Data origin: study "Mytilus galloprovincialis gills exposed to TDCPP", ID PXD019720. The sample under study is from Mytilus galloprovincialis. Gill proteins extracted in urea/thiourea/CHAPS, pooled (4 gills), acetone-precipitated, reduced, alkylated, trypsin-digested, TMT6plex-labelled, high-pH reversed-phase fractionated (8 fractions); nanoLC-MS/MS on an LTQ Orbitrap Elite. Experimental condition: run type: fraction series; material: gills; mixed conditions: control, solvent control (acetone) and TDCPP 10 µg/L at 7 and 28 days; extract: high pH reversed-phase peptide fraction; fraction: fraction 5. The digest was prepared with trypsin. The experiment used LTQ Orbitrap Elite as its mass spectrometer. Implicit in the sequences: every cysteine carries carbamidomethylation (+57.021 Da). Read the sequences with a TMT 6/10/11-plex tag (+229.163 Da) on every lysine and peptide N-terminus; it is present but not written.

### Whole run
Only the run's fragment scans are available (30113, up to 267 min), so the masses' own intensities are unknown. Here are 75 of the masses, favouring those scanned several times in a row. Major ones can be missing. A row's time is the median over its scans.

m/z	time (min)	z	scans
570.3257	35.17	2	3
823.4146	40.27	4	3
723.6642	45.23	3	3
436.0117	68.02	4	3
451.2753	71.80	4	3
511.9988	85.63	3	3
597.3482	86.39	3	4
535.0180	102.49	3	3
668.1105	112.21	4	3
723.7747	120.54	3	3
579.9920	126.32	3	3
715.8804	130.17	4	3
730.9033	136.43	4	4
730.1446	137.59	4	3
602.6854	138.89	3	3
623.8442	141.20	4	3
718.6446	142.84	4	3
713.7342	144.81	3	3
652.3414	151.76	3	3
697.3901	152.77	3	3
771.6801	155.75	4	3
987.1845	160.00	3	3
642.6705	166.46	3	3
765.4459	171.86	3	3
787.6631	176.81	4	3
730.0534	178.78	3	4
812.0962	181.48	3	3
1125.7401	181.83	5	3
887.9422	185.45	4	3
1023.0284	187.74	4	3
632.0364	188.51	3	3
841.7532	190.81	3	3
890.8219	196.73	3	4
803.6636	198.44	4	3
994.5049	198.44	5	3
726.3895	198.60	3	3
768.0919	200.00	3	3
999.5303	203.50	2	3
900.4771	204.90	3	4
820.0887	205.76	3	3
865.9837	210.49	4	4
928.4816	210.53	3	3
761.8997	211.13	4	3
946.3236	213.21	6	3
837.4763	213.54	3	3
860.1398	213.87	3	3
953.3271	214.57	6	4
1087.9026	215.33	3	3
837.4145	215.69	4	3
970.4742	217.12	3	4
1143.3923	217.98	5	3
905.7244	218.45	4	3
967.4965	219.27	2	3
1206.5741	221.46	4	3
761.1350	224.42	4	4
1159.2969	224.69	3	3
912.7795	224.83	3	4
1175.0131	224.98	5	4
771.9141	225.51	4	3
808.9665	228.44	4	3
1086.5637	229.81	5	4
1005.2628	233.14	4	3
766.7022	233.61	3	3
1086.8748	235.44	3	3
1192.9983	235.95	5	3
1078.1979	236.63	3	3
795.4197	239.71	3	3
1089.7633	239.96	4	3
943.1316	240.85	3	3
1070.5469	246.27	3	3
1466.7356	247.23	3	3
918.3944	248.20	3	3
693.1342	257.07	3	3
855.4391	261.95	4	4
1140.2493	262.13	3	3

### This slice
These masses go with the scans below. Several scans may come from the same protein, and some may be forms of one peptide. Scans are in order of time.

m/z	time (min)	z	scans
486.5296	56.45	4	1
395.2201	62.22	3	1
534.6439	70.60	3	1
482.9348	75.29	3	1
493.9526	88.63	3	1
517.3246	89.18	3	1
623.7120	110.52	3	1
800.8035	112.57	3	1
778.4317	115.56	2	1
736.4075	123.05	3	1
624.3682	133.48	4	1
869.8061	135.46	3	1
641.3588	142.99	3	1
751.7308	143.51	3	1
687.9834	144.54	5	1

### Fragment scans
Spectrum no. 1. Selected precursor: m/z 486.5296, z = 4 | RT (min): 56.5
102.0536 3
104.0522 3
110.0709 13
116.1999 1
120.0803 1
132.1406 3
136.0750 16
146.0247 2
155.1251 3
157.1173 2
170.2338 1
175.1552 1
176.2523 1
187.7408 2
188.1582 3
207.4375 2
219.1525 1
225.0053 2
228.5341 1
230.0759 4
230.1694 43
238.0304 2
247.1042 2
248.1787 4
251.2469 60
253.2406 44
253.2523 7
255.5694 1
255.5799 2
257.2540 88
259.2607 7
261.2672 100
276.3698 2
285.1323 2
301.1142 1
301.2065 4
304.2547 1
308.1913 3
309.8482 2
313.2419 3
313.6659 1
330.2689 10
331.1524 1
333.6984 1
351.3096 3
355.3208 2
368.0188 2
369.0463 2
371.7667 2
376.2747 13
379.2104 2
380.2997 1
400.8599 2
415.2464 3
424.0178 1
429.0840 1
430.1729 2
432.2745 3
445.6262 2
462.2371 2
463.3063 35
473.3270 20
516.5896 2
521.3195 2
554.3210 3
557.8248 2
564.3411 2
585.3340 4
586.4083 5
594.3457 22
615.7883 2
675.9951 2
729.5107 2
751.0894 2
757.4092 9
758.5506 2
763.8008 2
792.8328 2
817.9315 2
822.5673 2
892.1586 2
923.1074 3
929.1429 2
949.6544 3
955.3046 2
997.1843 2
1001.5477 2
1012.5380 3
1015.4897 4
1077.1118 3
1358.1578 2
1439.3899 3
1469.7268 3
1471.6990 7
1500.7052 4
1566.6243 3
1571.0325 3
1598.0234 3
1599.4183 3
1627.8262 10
Matched peaks:
102.0536 → E immonium
104.0522 → M immonium
136.0750 → Y immonium
230.1694 → cleaved tag
301.2065 → b1
376.2747 → y1
379.2104 → y4^2
415.2464 → b2
463.3063 → y2
554.3210 → b3-NH3
585.3340 → b6-NH3^2
594.3457 → y3
757.4092 → y4
1015.4897 → y6
Rank 1: ANRKEEYMSK (99%)
Source protein: EF-hand domain-containing protein (MGAL_10B074860, A0A8B6GHU1)

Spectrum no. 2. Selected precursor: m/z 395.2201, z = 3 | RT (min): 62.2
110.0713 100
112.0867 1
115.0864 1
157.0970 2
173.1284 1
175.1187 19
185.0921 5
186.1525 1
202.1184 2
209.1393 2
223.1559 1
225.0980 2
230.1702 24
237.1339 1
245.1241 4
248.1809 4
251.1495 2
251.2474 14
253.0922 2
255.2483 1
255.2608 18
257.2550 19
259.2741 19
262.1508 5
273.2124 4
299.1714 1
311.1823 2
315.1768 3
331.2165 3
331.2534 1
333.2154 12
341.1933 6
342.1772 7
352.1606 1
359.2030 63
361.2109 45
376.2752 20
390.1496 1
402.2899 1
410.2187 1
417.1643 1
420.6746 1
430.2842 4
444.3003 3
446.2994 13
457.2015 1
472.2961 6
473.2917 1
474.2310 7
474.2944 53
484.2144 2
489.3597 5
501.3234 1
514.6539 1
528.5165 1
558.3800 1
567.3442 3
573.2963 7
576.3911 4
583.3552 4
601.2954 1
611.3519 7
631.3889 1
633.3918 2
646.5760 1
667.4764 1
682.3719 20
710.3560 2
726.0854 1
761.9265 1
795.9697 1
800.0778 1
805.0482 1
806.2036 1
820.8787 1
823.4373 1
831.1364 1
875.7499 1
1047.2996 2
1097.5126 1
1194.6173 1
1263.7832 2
Matched peaks:
110.0713 → H immonium
112.0867 → R-NH3 immonium
157.0970 → PS-CO internal
175.1187 → y1
185.0921 → PS internal
209.1393 → HV-CO internal
223.1559 → LH-CO internal
230.1702 → cleaved tag
237.1339 → HV internal
245.1241 → y2-NH3
251.1495 → LH internal
262.1508 → y2
333.2154 → a1
341.1933 → y3-H2O
342.1772 → y3-NH3
352.1606 → HVD internal
359.2030 → y3
361.2109 → b1
446.2994 → a2
457.2015 → y4-NH3
474.2310 → y4
474.2944 → b2
573.2963 → y5
583.3552 → a3
611.3519 → b3
710.3560 → y6
823.4373 → y7
Rank 1: MLHVDPSR (99%)
Source protein: Ribosomal protein S6 kinase (MGAL_10B027742, A0A8B6C8G8)

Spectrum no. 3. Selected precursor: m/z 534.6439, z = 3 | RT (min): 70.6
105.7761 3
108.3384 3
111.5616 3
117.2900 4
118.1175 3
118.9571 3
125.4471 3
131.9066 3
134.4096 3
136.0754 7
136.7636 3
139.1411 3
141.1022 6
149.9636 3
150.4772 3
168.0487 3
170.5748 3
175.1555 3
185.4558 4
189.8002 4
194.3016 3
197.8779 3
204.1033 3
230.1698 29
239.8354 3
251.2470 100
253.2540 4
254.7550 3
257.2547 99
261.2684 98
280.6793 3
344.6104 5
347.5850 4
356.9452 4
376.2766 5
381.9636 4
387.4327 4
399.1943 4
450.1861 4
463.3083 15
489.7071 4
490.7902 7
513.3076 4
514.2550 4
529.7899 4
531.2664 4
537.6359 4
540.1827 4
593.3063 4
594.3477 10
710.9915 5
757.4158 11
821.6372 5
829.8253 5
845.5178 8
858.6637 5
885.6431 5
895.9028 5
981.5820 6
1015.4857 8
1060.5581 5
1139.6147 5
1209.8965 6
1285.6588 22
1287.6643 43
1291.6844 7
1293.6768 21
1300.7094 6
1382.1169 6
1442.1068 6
Compared with scan 1, the neutral mass is about 341.18 Da lighter. The peaks in common include that scan's y1, y2, y3, y4 and y6.
Matched peaks:
136.0754 → Y immonium
230.1698 → cleaved tag
376.2766 → y1
463.3083 → y2
594.3477 → y3
757.4158 → y4
845.5178 → b3
1015.4857 → y6
1139.6147 → b5
Rank 1: KEEYMSK (90%)
Source protein: EF-hand domain-containing protein (MGAL_10B074860, A0A8B6GHU1)

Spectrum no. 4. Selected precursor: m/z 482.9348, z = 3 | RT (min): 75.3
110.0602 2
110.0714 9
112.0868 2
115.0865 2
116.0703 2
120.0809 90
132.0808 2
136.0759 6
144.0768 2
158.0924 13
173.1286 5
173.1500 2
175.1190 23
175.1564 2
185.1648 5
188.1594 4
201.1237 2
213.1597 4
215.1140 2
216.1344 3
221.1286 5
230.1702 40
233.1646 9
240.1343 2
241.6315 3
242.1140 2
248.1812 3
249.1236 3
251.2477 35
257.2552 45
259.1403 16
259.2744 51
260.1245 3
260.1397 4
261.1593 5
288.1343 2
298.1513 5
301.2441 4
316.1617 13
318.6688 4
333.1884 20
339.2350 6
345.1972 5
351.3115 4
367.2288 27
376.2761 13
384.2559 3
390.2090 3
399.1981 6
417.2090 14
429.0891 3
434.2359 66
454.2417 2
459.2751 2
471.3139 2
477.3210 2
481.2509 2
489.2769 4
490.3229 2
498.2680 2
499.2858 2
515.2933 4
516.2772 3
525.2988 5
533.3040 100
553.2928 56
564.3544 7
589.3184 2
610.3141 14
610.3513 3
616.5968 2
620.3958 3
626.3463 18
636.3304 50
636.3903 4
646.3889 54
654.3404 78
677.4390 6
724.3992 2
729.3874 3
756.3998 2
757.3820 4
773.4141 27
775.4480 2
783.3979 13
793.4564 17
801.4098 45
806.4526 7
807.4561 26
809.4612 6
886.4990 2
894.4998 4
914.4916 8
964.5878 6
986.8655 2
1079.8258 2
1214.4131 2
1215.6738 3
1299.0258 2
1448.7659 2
Matched peaks:
110.0714 → H immonium
112.0868 → R-NH3 immonium
120.0809 → F immonium
158.0924 → y1-NH3
173.1286 → VT-CO internal
175.1190 → y1
185.1648 → IV-CO internal
201.1237 → VT internal
213.1597 → IV internal
221.1286 → TF-CO internal
230.1702 → cleaved tag
233.1646 → FI-CO internal
241.6315 → b2^2
242.1140 → TGT-H2O internal
249.1236 → TF internal
259.1403 → y2-NH3
260.1245 → TGT internal
261.1593 → FI internal
316.1617 → y3-NH3
318.6688 → b4-H2O^2
333.1884 → y3
339.2350 → a1
367.2288 → b1
417.2090 → y4-NH3
434.2359 → y4
515.2933 → y5-H2O
516.2772 → y5-NH3
525.2988 → a3
533.3040 → y5
553.2928 → b3
626.3463 → a4
636.3304 → b4-H2O
646.3889 → y6
654.3404 → b4
773.4141 → a5
775.4480 → y7-H2O
783.3979 → b5-H2O
793.4564 → y7
801.4098 → b5
886.4990 → a6
894.4998 → y8
914.4916 → b6
Rank 1: HDATFIVTGTR (99%)
Source protein: UspA domain-containing protein (MGAL_10B072729, A0A8B6GM25)

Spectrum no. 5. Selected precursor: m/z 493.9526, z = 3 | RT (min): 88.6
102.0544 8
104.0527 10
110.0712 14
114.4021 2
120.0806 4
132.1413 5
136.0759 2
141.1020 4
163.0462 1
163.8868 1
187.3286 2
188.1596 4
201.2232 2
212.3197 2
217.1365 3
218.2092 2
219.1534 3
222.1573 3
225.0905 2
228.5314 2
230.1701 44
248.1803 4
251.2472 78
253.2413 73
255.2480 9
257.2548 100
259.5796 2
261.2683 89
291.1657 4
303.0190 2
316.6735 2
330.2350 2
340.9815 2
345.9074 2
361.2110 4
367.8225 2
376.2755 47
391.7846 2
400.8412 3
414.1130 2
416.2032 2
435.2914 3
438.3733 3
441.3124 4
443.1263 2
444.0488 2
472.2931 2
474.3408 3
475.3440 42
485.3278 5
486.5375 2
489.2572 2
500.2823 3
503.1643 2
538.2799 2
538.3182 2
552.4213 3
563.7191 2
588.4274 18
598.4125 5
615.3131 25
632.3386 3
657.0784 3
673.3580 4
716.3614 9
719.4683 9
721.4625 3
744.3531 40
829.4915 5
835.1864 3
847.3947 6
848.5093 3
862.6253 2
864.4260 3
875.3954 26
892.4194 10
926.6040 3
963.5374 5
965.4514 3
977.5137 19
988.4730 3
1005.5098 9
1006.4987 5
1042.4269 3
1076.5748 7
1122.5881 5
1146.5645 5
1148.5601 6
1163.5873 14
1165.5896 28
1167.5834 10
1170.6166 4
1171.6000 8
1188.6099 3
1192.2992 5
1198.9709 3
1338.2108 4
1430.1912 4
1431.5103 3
Matched peaks:
102.0544 → E immonium
104.0527 → M immonium
230.1701 → cleaved tag
316.6735 → b3^2
361.2110 → b1
376.2755 → y1
475.3440 → y2
500.2823 → b2-NH3
588.4274 → y3
615.3131 → b3-NH3
632.3386 → b3
719.4683 → y4
744.3531 → b4-NH3
848.5093 → y5
864.4260 → a5
875.3954 → b5-NH3
892.4194 → b5
963.5374 → y6
977.5137 → a6
988.4730 → b6-NH3
1005.5098 → b6
Rank 1: MRDEMLVK (99%)
Source protein: EF-hand domain-containing protein (MGAL_10B074860, A0A8B6GHU1)

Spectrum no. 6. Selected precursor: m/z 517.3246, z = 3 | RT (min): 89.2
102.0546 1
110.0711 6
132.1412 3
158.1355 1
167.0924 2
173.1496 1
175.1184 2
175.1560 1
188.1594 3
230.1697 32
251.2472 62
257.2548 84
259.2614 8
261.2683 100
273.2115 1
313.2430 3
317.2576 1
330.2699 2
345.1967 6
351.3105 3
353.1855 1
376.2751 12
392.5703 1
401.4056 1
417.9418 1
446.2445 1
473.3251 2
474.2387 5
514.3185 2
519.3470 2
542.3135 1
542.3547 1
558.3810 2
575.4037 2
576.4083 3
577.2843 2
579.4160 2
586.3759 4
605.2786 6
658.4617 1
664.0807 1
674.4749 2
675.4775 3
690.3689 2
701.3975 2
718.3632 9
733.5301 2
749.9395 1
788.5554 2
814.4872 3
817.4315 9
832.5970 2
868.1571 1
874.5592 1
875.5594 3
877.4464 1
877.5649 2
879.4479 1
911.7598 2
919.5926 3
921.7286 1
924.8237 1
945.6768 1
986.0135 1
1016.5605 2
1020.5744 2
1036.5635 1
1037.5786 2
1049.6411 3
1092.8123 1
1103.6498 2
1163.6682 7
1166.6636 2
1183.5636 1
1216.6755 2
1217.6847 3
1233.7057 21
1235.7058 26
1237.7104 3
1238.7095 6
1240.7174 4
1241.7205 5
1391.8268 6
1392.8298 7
Matched peaks:
102.0546 → E immonium
230.1697 → cleaved tag
345.1967 → b1
376.2751 → y1
446.2445 → a2
474.2387 → b2
577.2843 → a3
605.2786 → b3
690.3689 → a4
718.3632 → b4
733.5301 → y2
817.4315 → b5
832.5970 → y3
945.6768 → y4
Rank 1: DEMLVKK (90%)
Source protein: EF-hand domain-containing protein (MGAL_10B074860, A0A8B6GHU1)

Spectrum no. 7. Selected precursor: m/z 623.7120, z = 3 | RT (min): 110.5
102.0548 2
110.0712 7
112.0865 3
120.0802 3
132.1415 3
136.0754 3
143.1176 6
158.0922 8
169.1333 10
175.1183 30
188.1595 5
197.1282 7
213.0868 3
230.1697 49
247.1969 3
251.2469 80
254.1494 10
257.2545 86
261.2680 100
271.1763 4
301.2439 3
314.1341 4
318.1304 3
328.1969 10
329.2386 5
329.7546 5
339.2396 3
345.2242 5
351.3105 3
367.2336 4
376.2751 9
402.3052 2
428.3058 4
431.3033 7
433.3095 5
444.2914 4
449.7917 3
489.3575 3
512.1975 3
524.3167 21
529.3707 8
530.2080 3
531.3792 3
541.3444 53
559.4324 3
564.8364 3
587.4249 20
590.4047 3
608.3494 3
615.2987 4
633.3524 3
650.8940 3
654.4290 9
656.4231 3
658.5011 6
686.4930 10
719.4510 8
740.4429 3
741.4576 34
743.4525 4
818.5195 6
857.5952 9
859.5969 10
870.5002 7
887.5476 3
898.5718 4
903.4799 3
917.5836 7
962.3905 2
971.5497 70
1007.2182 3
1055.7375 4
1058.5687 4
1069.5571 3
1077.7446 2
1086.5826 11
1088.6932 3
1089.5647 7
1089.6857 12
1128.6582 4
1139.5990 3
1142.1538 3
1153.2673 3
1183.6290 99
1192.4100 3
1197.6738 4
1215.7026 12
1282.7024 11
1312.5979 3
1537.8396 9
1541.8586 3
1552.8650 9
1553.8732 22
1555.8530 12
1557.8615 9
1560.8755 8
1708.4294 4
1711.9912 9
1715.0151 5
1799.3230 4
Matched peaks:
102.0548 → E immonium
112.0865 → R-NH3 immonium
158.0922 → y1-NH3
169.1333 → VP-CO internal
175.1183 → y1
197.1282 → VP internal
213.0868 → PD internal
230.1697 → cleaved tag
254.1494 → PVG internal
271.1763 → y5^2
314.1341 → PDT internal
318.1304 → TES internal
328.1969 → y3-NH3
345.2242 → y3
367.2336 → IPVG internal
444.2914 → y4
449.7917 → b4^2
524.3167 → y5-NH3
530.2080 → PDTES internal
541.3444 → y5
559.4324 → a1
564.8364 → b6^2
587.4249 → b1
608.3494 → b7^2
654.4290 → y6
658.5011 → a2
686.4930 → b2
741.4576 → y7
870.5002 → y8
898.5718 → b4
971.5497 → y9
1069.5571 → y10-NH3
1086.5826 → y10
1128.6582 → b6
1183.6290 → y11
1197.6738 → b7-H2O
1215.7026 → b7
1282.7024 → y12
Rank 1: KVPDTESIPVGLR (99%)
Source protein: EF-hand domain-containing protein (MGAL_10B074860, A0A8B6GHU1)

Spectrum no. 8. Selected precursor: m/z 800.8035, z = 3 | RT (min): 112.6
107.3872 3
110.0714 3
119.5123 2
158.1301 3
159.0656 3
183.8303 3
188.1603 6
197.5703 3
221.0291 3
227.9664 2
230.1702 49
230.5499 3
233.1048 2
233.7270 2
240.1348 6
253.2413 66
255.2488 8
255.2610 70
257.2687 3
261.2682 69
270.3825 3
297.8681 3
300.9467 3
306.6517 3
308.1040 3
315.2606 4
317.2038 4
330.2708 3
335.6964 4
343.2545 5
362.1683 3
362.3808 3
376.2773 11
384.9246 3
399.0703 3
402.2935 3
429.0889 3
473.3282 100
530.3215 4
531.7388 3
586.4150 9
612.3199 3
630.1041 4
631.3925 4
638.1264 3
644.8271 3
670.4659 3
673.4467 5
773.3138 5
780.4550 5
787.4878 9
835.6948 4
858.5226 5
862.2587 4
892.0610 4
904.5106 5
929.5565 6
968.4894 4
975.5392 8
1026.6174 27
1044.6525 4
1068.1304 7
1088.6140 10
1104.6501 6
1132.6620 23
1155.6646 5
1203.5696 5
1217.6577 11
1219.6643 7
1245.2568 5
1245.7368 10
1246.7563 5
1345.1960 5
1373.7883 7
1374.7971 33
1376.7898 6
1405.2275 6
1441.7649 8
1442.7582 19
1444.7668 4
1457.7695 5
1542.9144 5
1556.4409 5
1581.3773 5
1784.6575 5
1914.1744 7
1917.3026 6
Matched peaks:
230.1702 → cleaved tag
240.1348 → PAA internal
315.2606 → a1
343.2545 → b1
376.2773 → y1
402.2935 → a2
473.3282 → y2
586.4150 → y3
673.4467 → y4
787.4878 → y5
858.5226 → y6
929.5565 → y7
1026.6174 → y8
1132.6620 → b6
1155.6646 → y9
1245.7368 → b7
1374.7971 → b8
Rank 1: ISSKEEIEPAANSLPK (99%)
Source protein: Protein farnesyltransferase subunit beta (MGAL_10B024432, A0A8B6CJ53)

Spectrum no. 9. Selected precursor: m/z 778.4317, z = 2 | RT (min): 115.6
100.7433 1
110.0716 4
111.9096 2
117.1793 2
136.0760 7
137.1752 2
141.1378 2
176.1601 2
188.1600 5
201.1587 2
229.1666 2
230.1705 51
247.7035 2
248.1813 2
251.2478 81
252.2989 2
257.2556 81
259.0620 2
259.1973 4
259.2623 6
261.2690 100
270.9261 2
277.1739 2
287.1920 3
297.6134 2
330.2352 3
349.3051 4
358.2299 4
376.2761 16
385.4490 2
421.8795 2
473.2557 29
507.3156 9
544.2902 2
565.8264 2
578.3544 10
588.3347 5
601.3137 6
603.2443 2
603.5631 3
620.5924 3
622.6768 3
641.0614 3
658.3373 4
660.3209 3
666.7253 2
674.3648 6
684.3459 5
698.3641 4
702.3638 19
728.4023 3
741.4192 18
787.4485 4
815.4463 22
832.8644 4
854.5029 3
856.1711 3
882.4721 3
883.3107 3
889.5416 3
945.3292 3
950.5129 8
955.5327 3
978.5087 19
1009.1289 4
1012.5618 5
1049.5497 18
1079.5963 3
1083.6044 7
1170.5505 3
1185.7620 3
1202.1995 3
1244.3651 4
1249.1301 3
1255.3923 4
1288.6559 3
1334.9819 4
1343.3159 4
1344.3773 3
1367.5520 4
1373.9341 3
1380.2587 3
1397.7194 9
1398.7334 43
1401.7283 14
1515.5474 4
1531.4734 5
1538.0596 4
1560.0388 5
Matched peaks:
136.0760 → Y immonium
230.1705 → cleaved tag
259.1973 → a1
287.1920 → b1
330.2352 → a2
358.2299 → b2
376.2761 → y1
473.2557 → b3
507.3156 → y2
544.2902 → b4
578.3544 → y3
601.3137 → b5
674.3648 → a6
684.3459 → b6-H2O
702.3638 → b6
741.4192 → y4
787.4485 → a7
815.4463 → b7
854.5029 → y5
950.5129 → a8
978.5087 → b8
1012.5618 → y7
1049.5497 → b9
1083.6044 → y8
Rank 1: GADAGTLYAMK (99%)
Source protein: Ribosomal protein S6 kinase (MGAL_10B027742, A0A8B6C8G8)

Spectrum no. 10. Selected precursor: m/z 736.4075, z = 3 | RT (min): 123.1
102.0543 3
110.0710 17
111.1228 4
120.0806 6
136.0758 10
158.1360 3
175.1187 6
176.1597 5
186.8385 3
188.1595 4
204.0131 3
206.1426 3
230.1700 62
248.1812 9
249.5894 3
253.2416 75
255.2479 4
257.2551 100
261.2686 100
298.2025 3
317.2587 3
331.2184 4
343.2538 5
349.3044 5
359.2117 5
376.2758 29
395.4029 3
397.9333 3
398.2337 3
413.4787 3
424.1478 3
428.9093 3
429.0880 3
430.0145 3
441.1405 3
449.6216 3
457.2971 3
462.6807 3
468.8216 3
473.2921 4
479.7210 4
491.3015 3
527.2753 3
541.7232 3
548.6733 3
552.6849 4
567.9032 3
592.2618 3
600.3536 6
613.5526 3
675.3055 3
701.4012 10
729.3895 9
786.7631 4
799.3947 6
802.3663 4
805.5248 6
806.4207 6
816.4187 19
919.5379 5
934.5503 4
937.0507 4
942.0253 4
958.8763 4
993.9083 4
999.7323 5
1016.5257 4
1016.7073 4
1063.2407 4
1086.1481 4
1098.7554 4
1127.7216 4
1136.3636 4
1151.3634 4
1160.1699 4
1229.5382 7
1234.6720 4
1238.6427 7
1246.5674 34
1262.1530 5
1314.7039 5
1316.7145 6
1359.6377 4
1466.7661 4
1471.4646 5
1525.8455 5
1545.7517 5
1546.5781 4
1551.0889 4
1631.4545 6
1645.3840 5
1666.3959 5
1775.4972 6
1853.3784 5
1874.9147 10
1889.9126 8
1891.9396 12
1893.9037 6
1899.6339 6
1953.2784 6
Matched peaks:
102.0543 → E immonium
230.1700 → cleaved tag
331.2184 → a1
359.2117 → b1
376.2758 → y1
473.2921 → y2-H2O
491.3015 → y2
799.3947 → b4-NH3
816.4187 → b4
1229.5382 → b7-NH3
1246.5674 → b7
Rank 1: ERWDEWDLKDK (90%)
Source protein: EF-hand domain-containing protein (MGAL_10B074860, A0A8B6GHU1)

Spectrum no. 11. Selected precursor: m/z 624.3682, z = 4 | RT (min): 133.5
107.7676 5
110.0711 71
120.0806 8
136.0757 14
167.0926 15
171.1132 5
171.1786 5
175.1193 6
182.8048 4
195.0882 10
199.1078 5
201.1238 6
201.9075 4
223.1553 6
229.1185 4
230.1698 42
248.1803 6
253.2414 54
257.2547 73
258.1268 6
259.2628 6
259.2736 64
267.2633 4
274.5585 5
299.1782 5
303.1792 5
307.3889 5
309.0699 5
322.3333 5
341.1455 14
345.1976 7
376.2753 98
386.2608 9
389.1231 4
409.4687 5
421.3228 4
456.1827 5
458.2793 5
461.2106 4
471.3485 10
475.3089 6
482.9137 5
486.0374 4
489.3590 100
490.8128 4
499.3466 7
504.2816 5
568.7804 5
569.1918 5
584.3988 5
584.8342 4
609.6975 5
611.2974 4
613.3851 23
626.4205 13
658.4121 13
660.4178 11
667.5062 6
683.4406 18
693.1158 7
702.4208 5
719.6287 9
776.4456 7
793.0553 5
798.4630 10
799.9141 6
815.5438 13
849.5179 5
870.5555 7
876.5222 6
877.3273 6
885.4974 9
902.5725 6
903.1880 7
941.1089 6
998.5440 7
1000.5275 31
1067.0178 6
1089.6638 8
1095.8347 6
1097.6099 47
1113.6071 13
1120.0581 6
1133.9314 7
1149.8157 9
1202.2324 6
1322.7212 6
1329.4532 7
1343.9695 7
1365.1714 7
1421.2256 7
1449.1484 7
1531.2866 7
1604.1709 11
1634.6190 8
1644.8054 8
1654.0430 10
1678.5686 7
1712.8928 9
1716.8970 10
Matched peaks:
110.0711 → H immonium
230.1698 → cleaved tag
341.1455 → PEN internal
345.1976 → b1
376.2753 → y1
458.2793 → b2
471.3485 → y2-H2O
489.3590 → y2
626.4205 → y3
683.4406 → y4
798.4630 → y5
815.5438 → b3
885.4974 → y6
1000.5275 → y7
1113.6071 → y8
Rank 1: DLKPENILLDSDGHIK (99%)
Source protein: Ribosomal protein S6 kinase (MGAL_10B027742, A0A8B6C8G8)

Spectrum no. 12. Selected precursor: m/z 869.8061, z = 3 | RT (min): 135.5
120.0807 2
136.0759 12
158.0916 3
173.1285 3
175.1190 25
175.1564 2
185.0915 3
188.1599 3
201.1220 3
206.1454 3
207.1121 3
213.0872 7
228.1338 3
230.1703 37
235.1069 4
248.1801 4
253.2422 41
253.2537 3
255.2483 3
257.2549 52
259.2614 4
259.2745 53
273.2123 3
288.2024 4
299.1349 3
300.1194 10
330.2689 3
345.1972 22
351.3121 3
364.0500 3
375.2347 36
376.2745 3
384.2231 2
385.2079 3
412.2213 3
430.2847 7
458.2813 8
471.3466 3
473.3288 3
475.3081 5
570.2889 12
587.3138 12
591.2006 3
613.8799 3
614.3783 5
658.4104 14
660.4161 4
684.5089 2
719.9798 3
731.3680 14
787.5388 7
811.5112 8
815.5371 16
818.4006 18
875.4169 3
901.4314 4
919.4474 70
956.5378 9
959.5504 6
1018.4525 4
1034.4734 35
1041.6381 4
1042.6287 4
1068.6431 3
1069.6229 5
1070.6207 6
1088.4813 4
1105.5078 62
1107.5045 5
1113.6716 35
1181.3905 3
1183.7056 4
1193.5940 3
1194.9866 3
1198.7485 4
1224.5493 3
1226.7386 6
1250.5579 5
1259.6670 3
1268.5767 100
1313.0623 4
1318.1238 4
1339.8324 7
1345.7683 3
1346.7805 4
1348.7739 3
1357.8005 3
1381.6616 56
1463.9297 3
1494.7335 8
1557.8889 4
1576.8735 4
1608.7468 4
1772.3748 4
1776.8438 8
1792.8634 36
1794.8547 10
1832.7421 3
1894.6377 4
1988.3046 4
Matched peaks:
136.0759 → Y immonium
158.0916 → y1-NH3
173.1285 → SL-CO internal
175.1190 → y1
185.0915 → PS internal
201.1220 → SL internal
207.1121 → YA-CO internal
213.0872 → PD internal
228.1338 → NI internal
230.1703 → cleaved tag
235.1069 → YA internal
288.2024 → y2
299.1349 → PSN internal
300.1194 → SPD internal
345.1972 → b1
375.2347 → y3
412.2213 → PSNI internal
430.2847 → a2
458.2813 → b2
471.3466 → LK internal
570.2889 → y5-NH3
587.3138 → y5
613.8799 → b7^2
731.3680 → y7
787.5388 → a3
815.5371 → b3
818.4006 → y8
901.4314 → y9-H2O
919.4474 → y9
1034.4734 → y10
1088.4813 → y11-NH3
1105.5078 → y11
1113.6716 → b6
1250.5579 → y12-H2O
1268.5767 → y12
1339.8324 → b8
1381.6616 → y13
1494.7335 → y14
1792.8634 → y17
Rank 1: DLKPSNILYADTSGSPDSLR (99%)
Source protein: Ribosomal protein S6 kinase (MGAL_10B027742, A0A8B6C8G8)

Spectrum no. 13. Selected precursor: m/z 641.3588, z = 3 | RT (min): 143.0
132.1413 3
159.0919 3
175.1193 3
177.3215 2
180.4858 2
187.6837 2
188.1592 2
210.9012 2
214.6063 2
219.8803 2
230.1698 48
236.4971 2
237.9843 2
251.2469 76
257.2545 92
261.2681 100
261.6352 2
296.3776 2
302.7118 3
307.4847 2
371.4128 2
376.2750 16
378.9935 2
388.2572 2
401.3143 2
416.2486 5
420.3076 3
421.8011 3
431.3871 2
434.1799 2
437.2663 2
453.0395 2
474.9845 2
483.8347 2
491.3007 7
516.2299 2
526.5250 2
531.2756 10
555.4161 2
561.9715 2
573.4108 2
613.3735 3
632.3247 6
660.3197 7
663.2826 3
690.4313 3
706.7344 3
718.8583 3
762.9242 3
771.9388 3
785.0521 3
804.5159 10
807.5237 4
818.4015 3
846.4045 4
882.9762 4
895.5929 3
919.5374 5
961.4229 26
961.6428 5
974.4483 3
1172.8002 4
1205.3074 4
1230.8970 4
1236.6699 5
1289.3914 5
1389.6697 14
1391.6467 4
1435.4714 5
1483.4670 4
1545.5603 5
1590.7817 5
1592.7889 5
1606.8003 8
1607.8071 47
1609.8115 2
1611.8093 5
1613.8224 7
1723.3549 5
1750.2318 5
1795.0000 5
Against scan 10, this peptide measures about 285.15 Da lighter. Recurring here: scan 10's y1 and y2. Shifted by that mass: that scan's b4 to 531.2756 (b2 here), b7 to 961.4229 (b5 here).
Matched peaks:
159.0919 → W immonium
230.1698 → cleaved tag
376.2750 → y1
388.2572 → a1
416.2486 → b1
491.3007 → y2
531.2756 → b2
632.3247 → a3
660.3197 → b3
818.4015 → a4
846.4045 → b4
961.4229 → b5
961.6428 → y4
Rank 1: WDEWDLKDK (90%)
Source protein: EF-hand domain-containing protein (MGAL_10B074860, A0A8B6GHU1)

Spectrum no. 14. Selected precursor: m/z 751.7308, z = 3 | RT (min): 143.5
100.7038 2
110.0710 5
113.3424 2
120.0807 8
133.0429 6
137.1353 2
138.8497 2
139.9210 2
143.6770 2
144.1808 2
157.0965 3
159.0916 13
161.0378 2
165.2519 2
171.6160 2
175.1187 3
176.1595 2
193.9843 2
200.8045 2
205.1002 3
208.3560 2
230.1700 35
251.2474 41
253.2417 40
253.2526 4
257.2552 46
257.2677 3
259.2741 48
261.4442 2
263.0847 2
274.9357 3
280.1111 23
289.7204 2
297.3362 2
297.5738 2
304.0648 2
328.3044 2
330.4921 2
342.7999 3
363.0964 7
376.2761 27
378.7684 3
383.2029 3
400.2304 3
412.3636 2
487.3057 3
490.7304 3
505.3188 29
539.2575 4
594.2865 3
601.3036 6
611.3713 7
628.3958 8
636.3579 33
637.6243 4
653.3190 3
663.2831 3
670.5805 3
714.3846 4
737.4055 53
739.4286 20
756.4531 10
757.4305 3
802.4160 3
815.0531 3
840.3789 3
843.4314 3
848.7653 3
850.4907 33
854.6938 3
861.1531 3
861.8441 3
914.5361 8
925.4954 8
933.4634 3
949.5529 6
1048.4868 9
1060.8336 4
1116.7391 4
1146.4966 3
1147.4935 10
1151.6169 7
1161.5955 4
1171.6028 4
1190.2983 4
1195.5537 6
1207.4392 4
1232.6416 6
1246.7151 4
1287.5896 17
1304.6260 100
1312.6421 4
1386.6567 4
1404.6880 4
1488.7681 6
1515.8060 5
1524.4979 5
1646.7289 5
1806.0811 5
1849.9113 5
Matched peaks:
133.0429 → C(cam) immonium
159.0916 → W immonium
230.1700 → cleaved tag
363.0964 → CSD internal
376.2761 → y1
487.3057 → y2-H2O
505.3188 → y2
611.3713 → b3-NH3
628.3958 → b3
636.3579 → y3
737.4055 → y4
739.4286 → b4-NH3
756.4531 → b4
850.4907 → y5
949.5529 → y6
1151.6169 → y8
1287.5896 → b8-NH3
1304.6260 → b8
1386.6567 → b9-NH3
1849.9113 → y13-H2O
Rank 1: RLEQWCSDVLTMEK (99%)
Source protein: 26S proteasome non-ATPase regulatory subunit 13 (MGAL_10B048711, A0A8B6FUG8)

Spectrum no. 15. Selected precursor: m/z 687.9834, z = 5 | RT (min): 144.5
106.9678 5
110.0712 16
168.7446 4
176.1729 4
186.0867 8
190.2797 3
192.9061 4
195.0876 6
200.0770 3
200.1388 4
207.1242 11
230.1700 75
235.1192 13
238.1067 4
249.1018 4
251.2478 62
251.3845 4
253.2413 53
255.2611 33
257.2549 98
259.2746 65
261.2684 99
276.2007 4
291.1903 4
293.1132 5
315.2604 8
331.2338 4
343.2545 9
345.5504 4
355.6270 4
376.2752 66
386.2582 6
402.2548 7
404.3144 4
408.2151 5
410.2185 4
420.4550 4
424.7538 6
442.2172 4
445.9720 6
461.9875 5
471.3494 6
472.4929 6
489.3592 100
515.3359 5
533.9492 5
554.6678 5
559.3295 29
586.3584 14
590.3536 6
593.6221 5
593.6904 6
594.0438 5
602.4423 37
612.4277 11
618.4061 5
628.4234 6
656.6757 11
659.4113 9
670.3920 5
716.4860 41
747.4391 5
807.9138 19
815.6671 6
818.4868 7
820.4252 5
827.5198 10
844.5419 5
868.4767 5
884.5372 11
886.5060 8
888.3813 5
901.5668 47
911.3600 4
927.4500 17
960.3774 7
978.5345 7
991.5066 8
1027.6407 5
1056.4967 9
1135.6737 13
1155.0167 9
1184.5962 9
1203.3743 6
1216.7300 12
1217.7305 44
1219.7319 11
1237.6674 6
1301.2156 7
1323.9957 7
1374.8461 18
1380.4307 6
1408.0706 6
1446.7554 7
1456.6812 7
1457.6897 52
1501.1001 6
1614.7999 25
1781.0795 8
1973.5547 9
Matched peaks:
110.0712 → H immonium
230.1700 → cleaved tag
315.2604 → a1
343.2545 → b1
376.2752 → y1
471.3494 → y2-H2O
489.3592 → y2
559.3295 → b3
586.3584 → PMK internal
590.3536 → MKT internal
602.4423 → y3
716.4860 → y4
807.9138 → b12^2
827.5198 → y5-NH3
844.5419 → y5
884.5372 → y6-NH3
901.5668 → y6
1135.6737 → y8
1184.5962 → b8-NH3
1614.7999 → b12
Rank 1: LTDEIRDEIANDPMKTPHGQNLLK (90%)
Source protein: EF-hand domain-containing protein (MGAL_10B074860, A0A8B6GHU1)

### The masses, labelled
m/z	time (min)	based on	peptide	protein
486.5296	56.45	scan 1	ANRKEEYMSK	EF-hand domain-containing protein (A0A8B6GHU1)
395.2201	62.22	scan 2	MLHVDPSR	Ribosomal protein S6 kinase (A0A8B6C8G8)
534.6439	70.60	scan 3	KEEYMSK	EF-hand domain-containing protein (A0A8B6GHU1)
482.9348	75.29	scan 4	HDATFIVTGTR	UspA domain-containing protein (A0A8B6GM25)
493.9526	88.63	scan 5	MRDEMLVK	EF-hand domain-containing protein (A0A8B6GHU1)
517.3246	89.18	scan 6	DEMLVKK	EF-hand domain-containing protein (A0A8B6GHU1)
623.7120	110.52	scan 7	KVPDTESIPVGLR	EF-hand domain-containing protein (A0A8B6GHU1)
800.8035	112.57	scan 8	ISSKEEIEPAANSLPK	Protein farnesyltransferase subunit beta (A0A8B6CJ53)
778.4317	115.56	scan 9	GADAGTLYAMK	Ribosomal protein S6 kinase (A0A8B6C8G8)
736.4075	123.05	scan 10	ERWDEWDLKDK	EF-hand domain-containing protein (A0A8B6GHU1)
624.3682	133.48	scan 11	DLKPENILLDSDGHIK	Ribosomal protein S6 kinase (A0A8B6C8G8)
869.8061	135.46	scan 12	DLKPSNILYADTSGSPDSLR	Ribosomal protein S6 kinase (A0A8B6C8G8)
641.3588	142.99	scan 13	WDEWDLKDK	EF-hand domain-containing protein (A0A8B6GHU1)
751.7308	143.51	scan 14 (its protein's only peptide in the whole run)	RLEQWCSDVLTMEK	26S proteasome non-ATPase regulatory subunit 13 (A0A8B6FUG8) (rests on one peptide)
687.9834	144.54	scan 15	LTDEIRDEIANDPMKTPHGQNLLK	EF-hand domain-containing protein (A0A8B6GHU1)

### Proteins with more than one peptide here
- Scans 1, 3, 5, 6, 7, 10, 13 and 15: 8 peptides of EF-hand domain-containing protein (MGAL_10B074860, A0A8B6GHU1). These scans cover residues 116-128, 407-416, 430-453, 457-467 and 550-558 of its 558 residues.
- Scans 2, 9, 11 and 12: 4 peptides of Ribosomal protein S6 kinase (MGAL_10B027742, A0A8B6C8G8). These scans cover residues 81-91, 184-199, 532-551 and 652-659 of its 732 residues.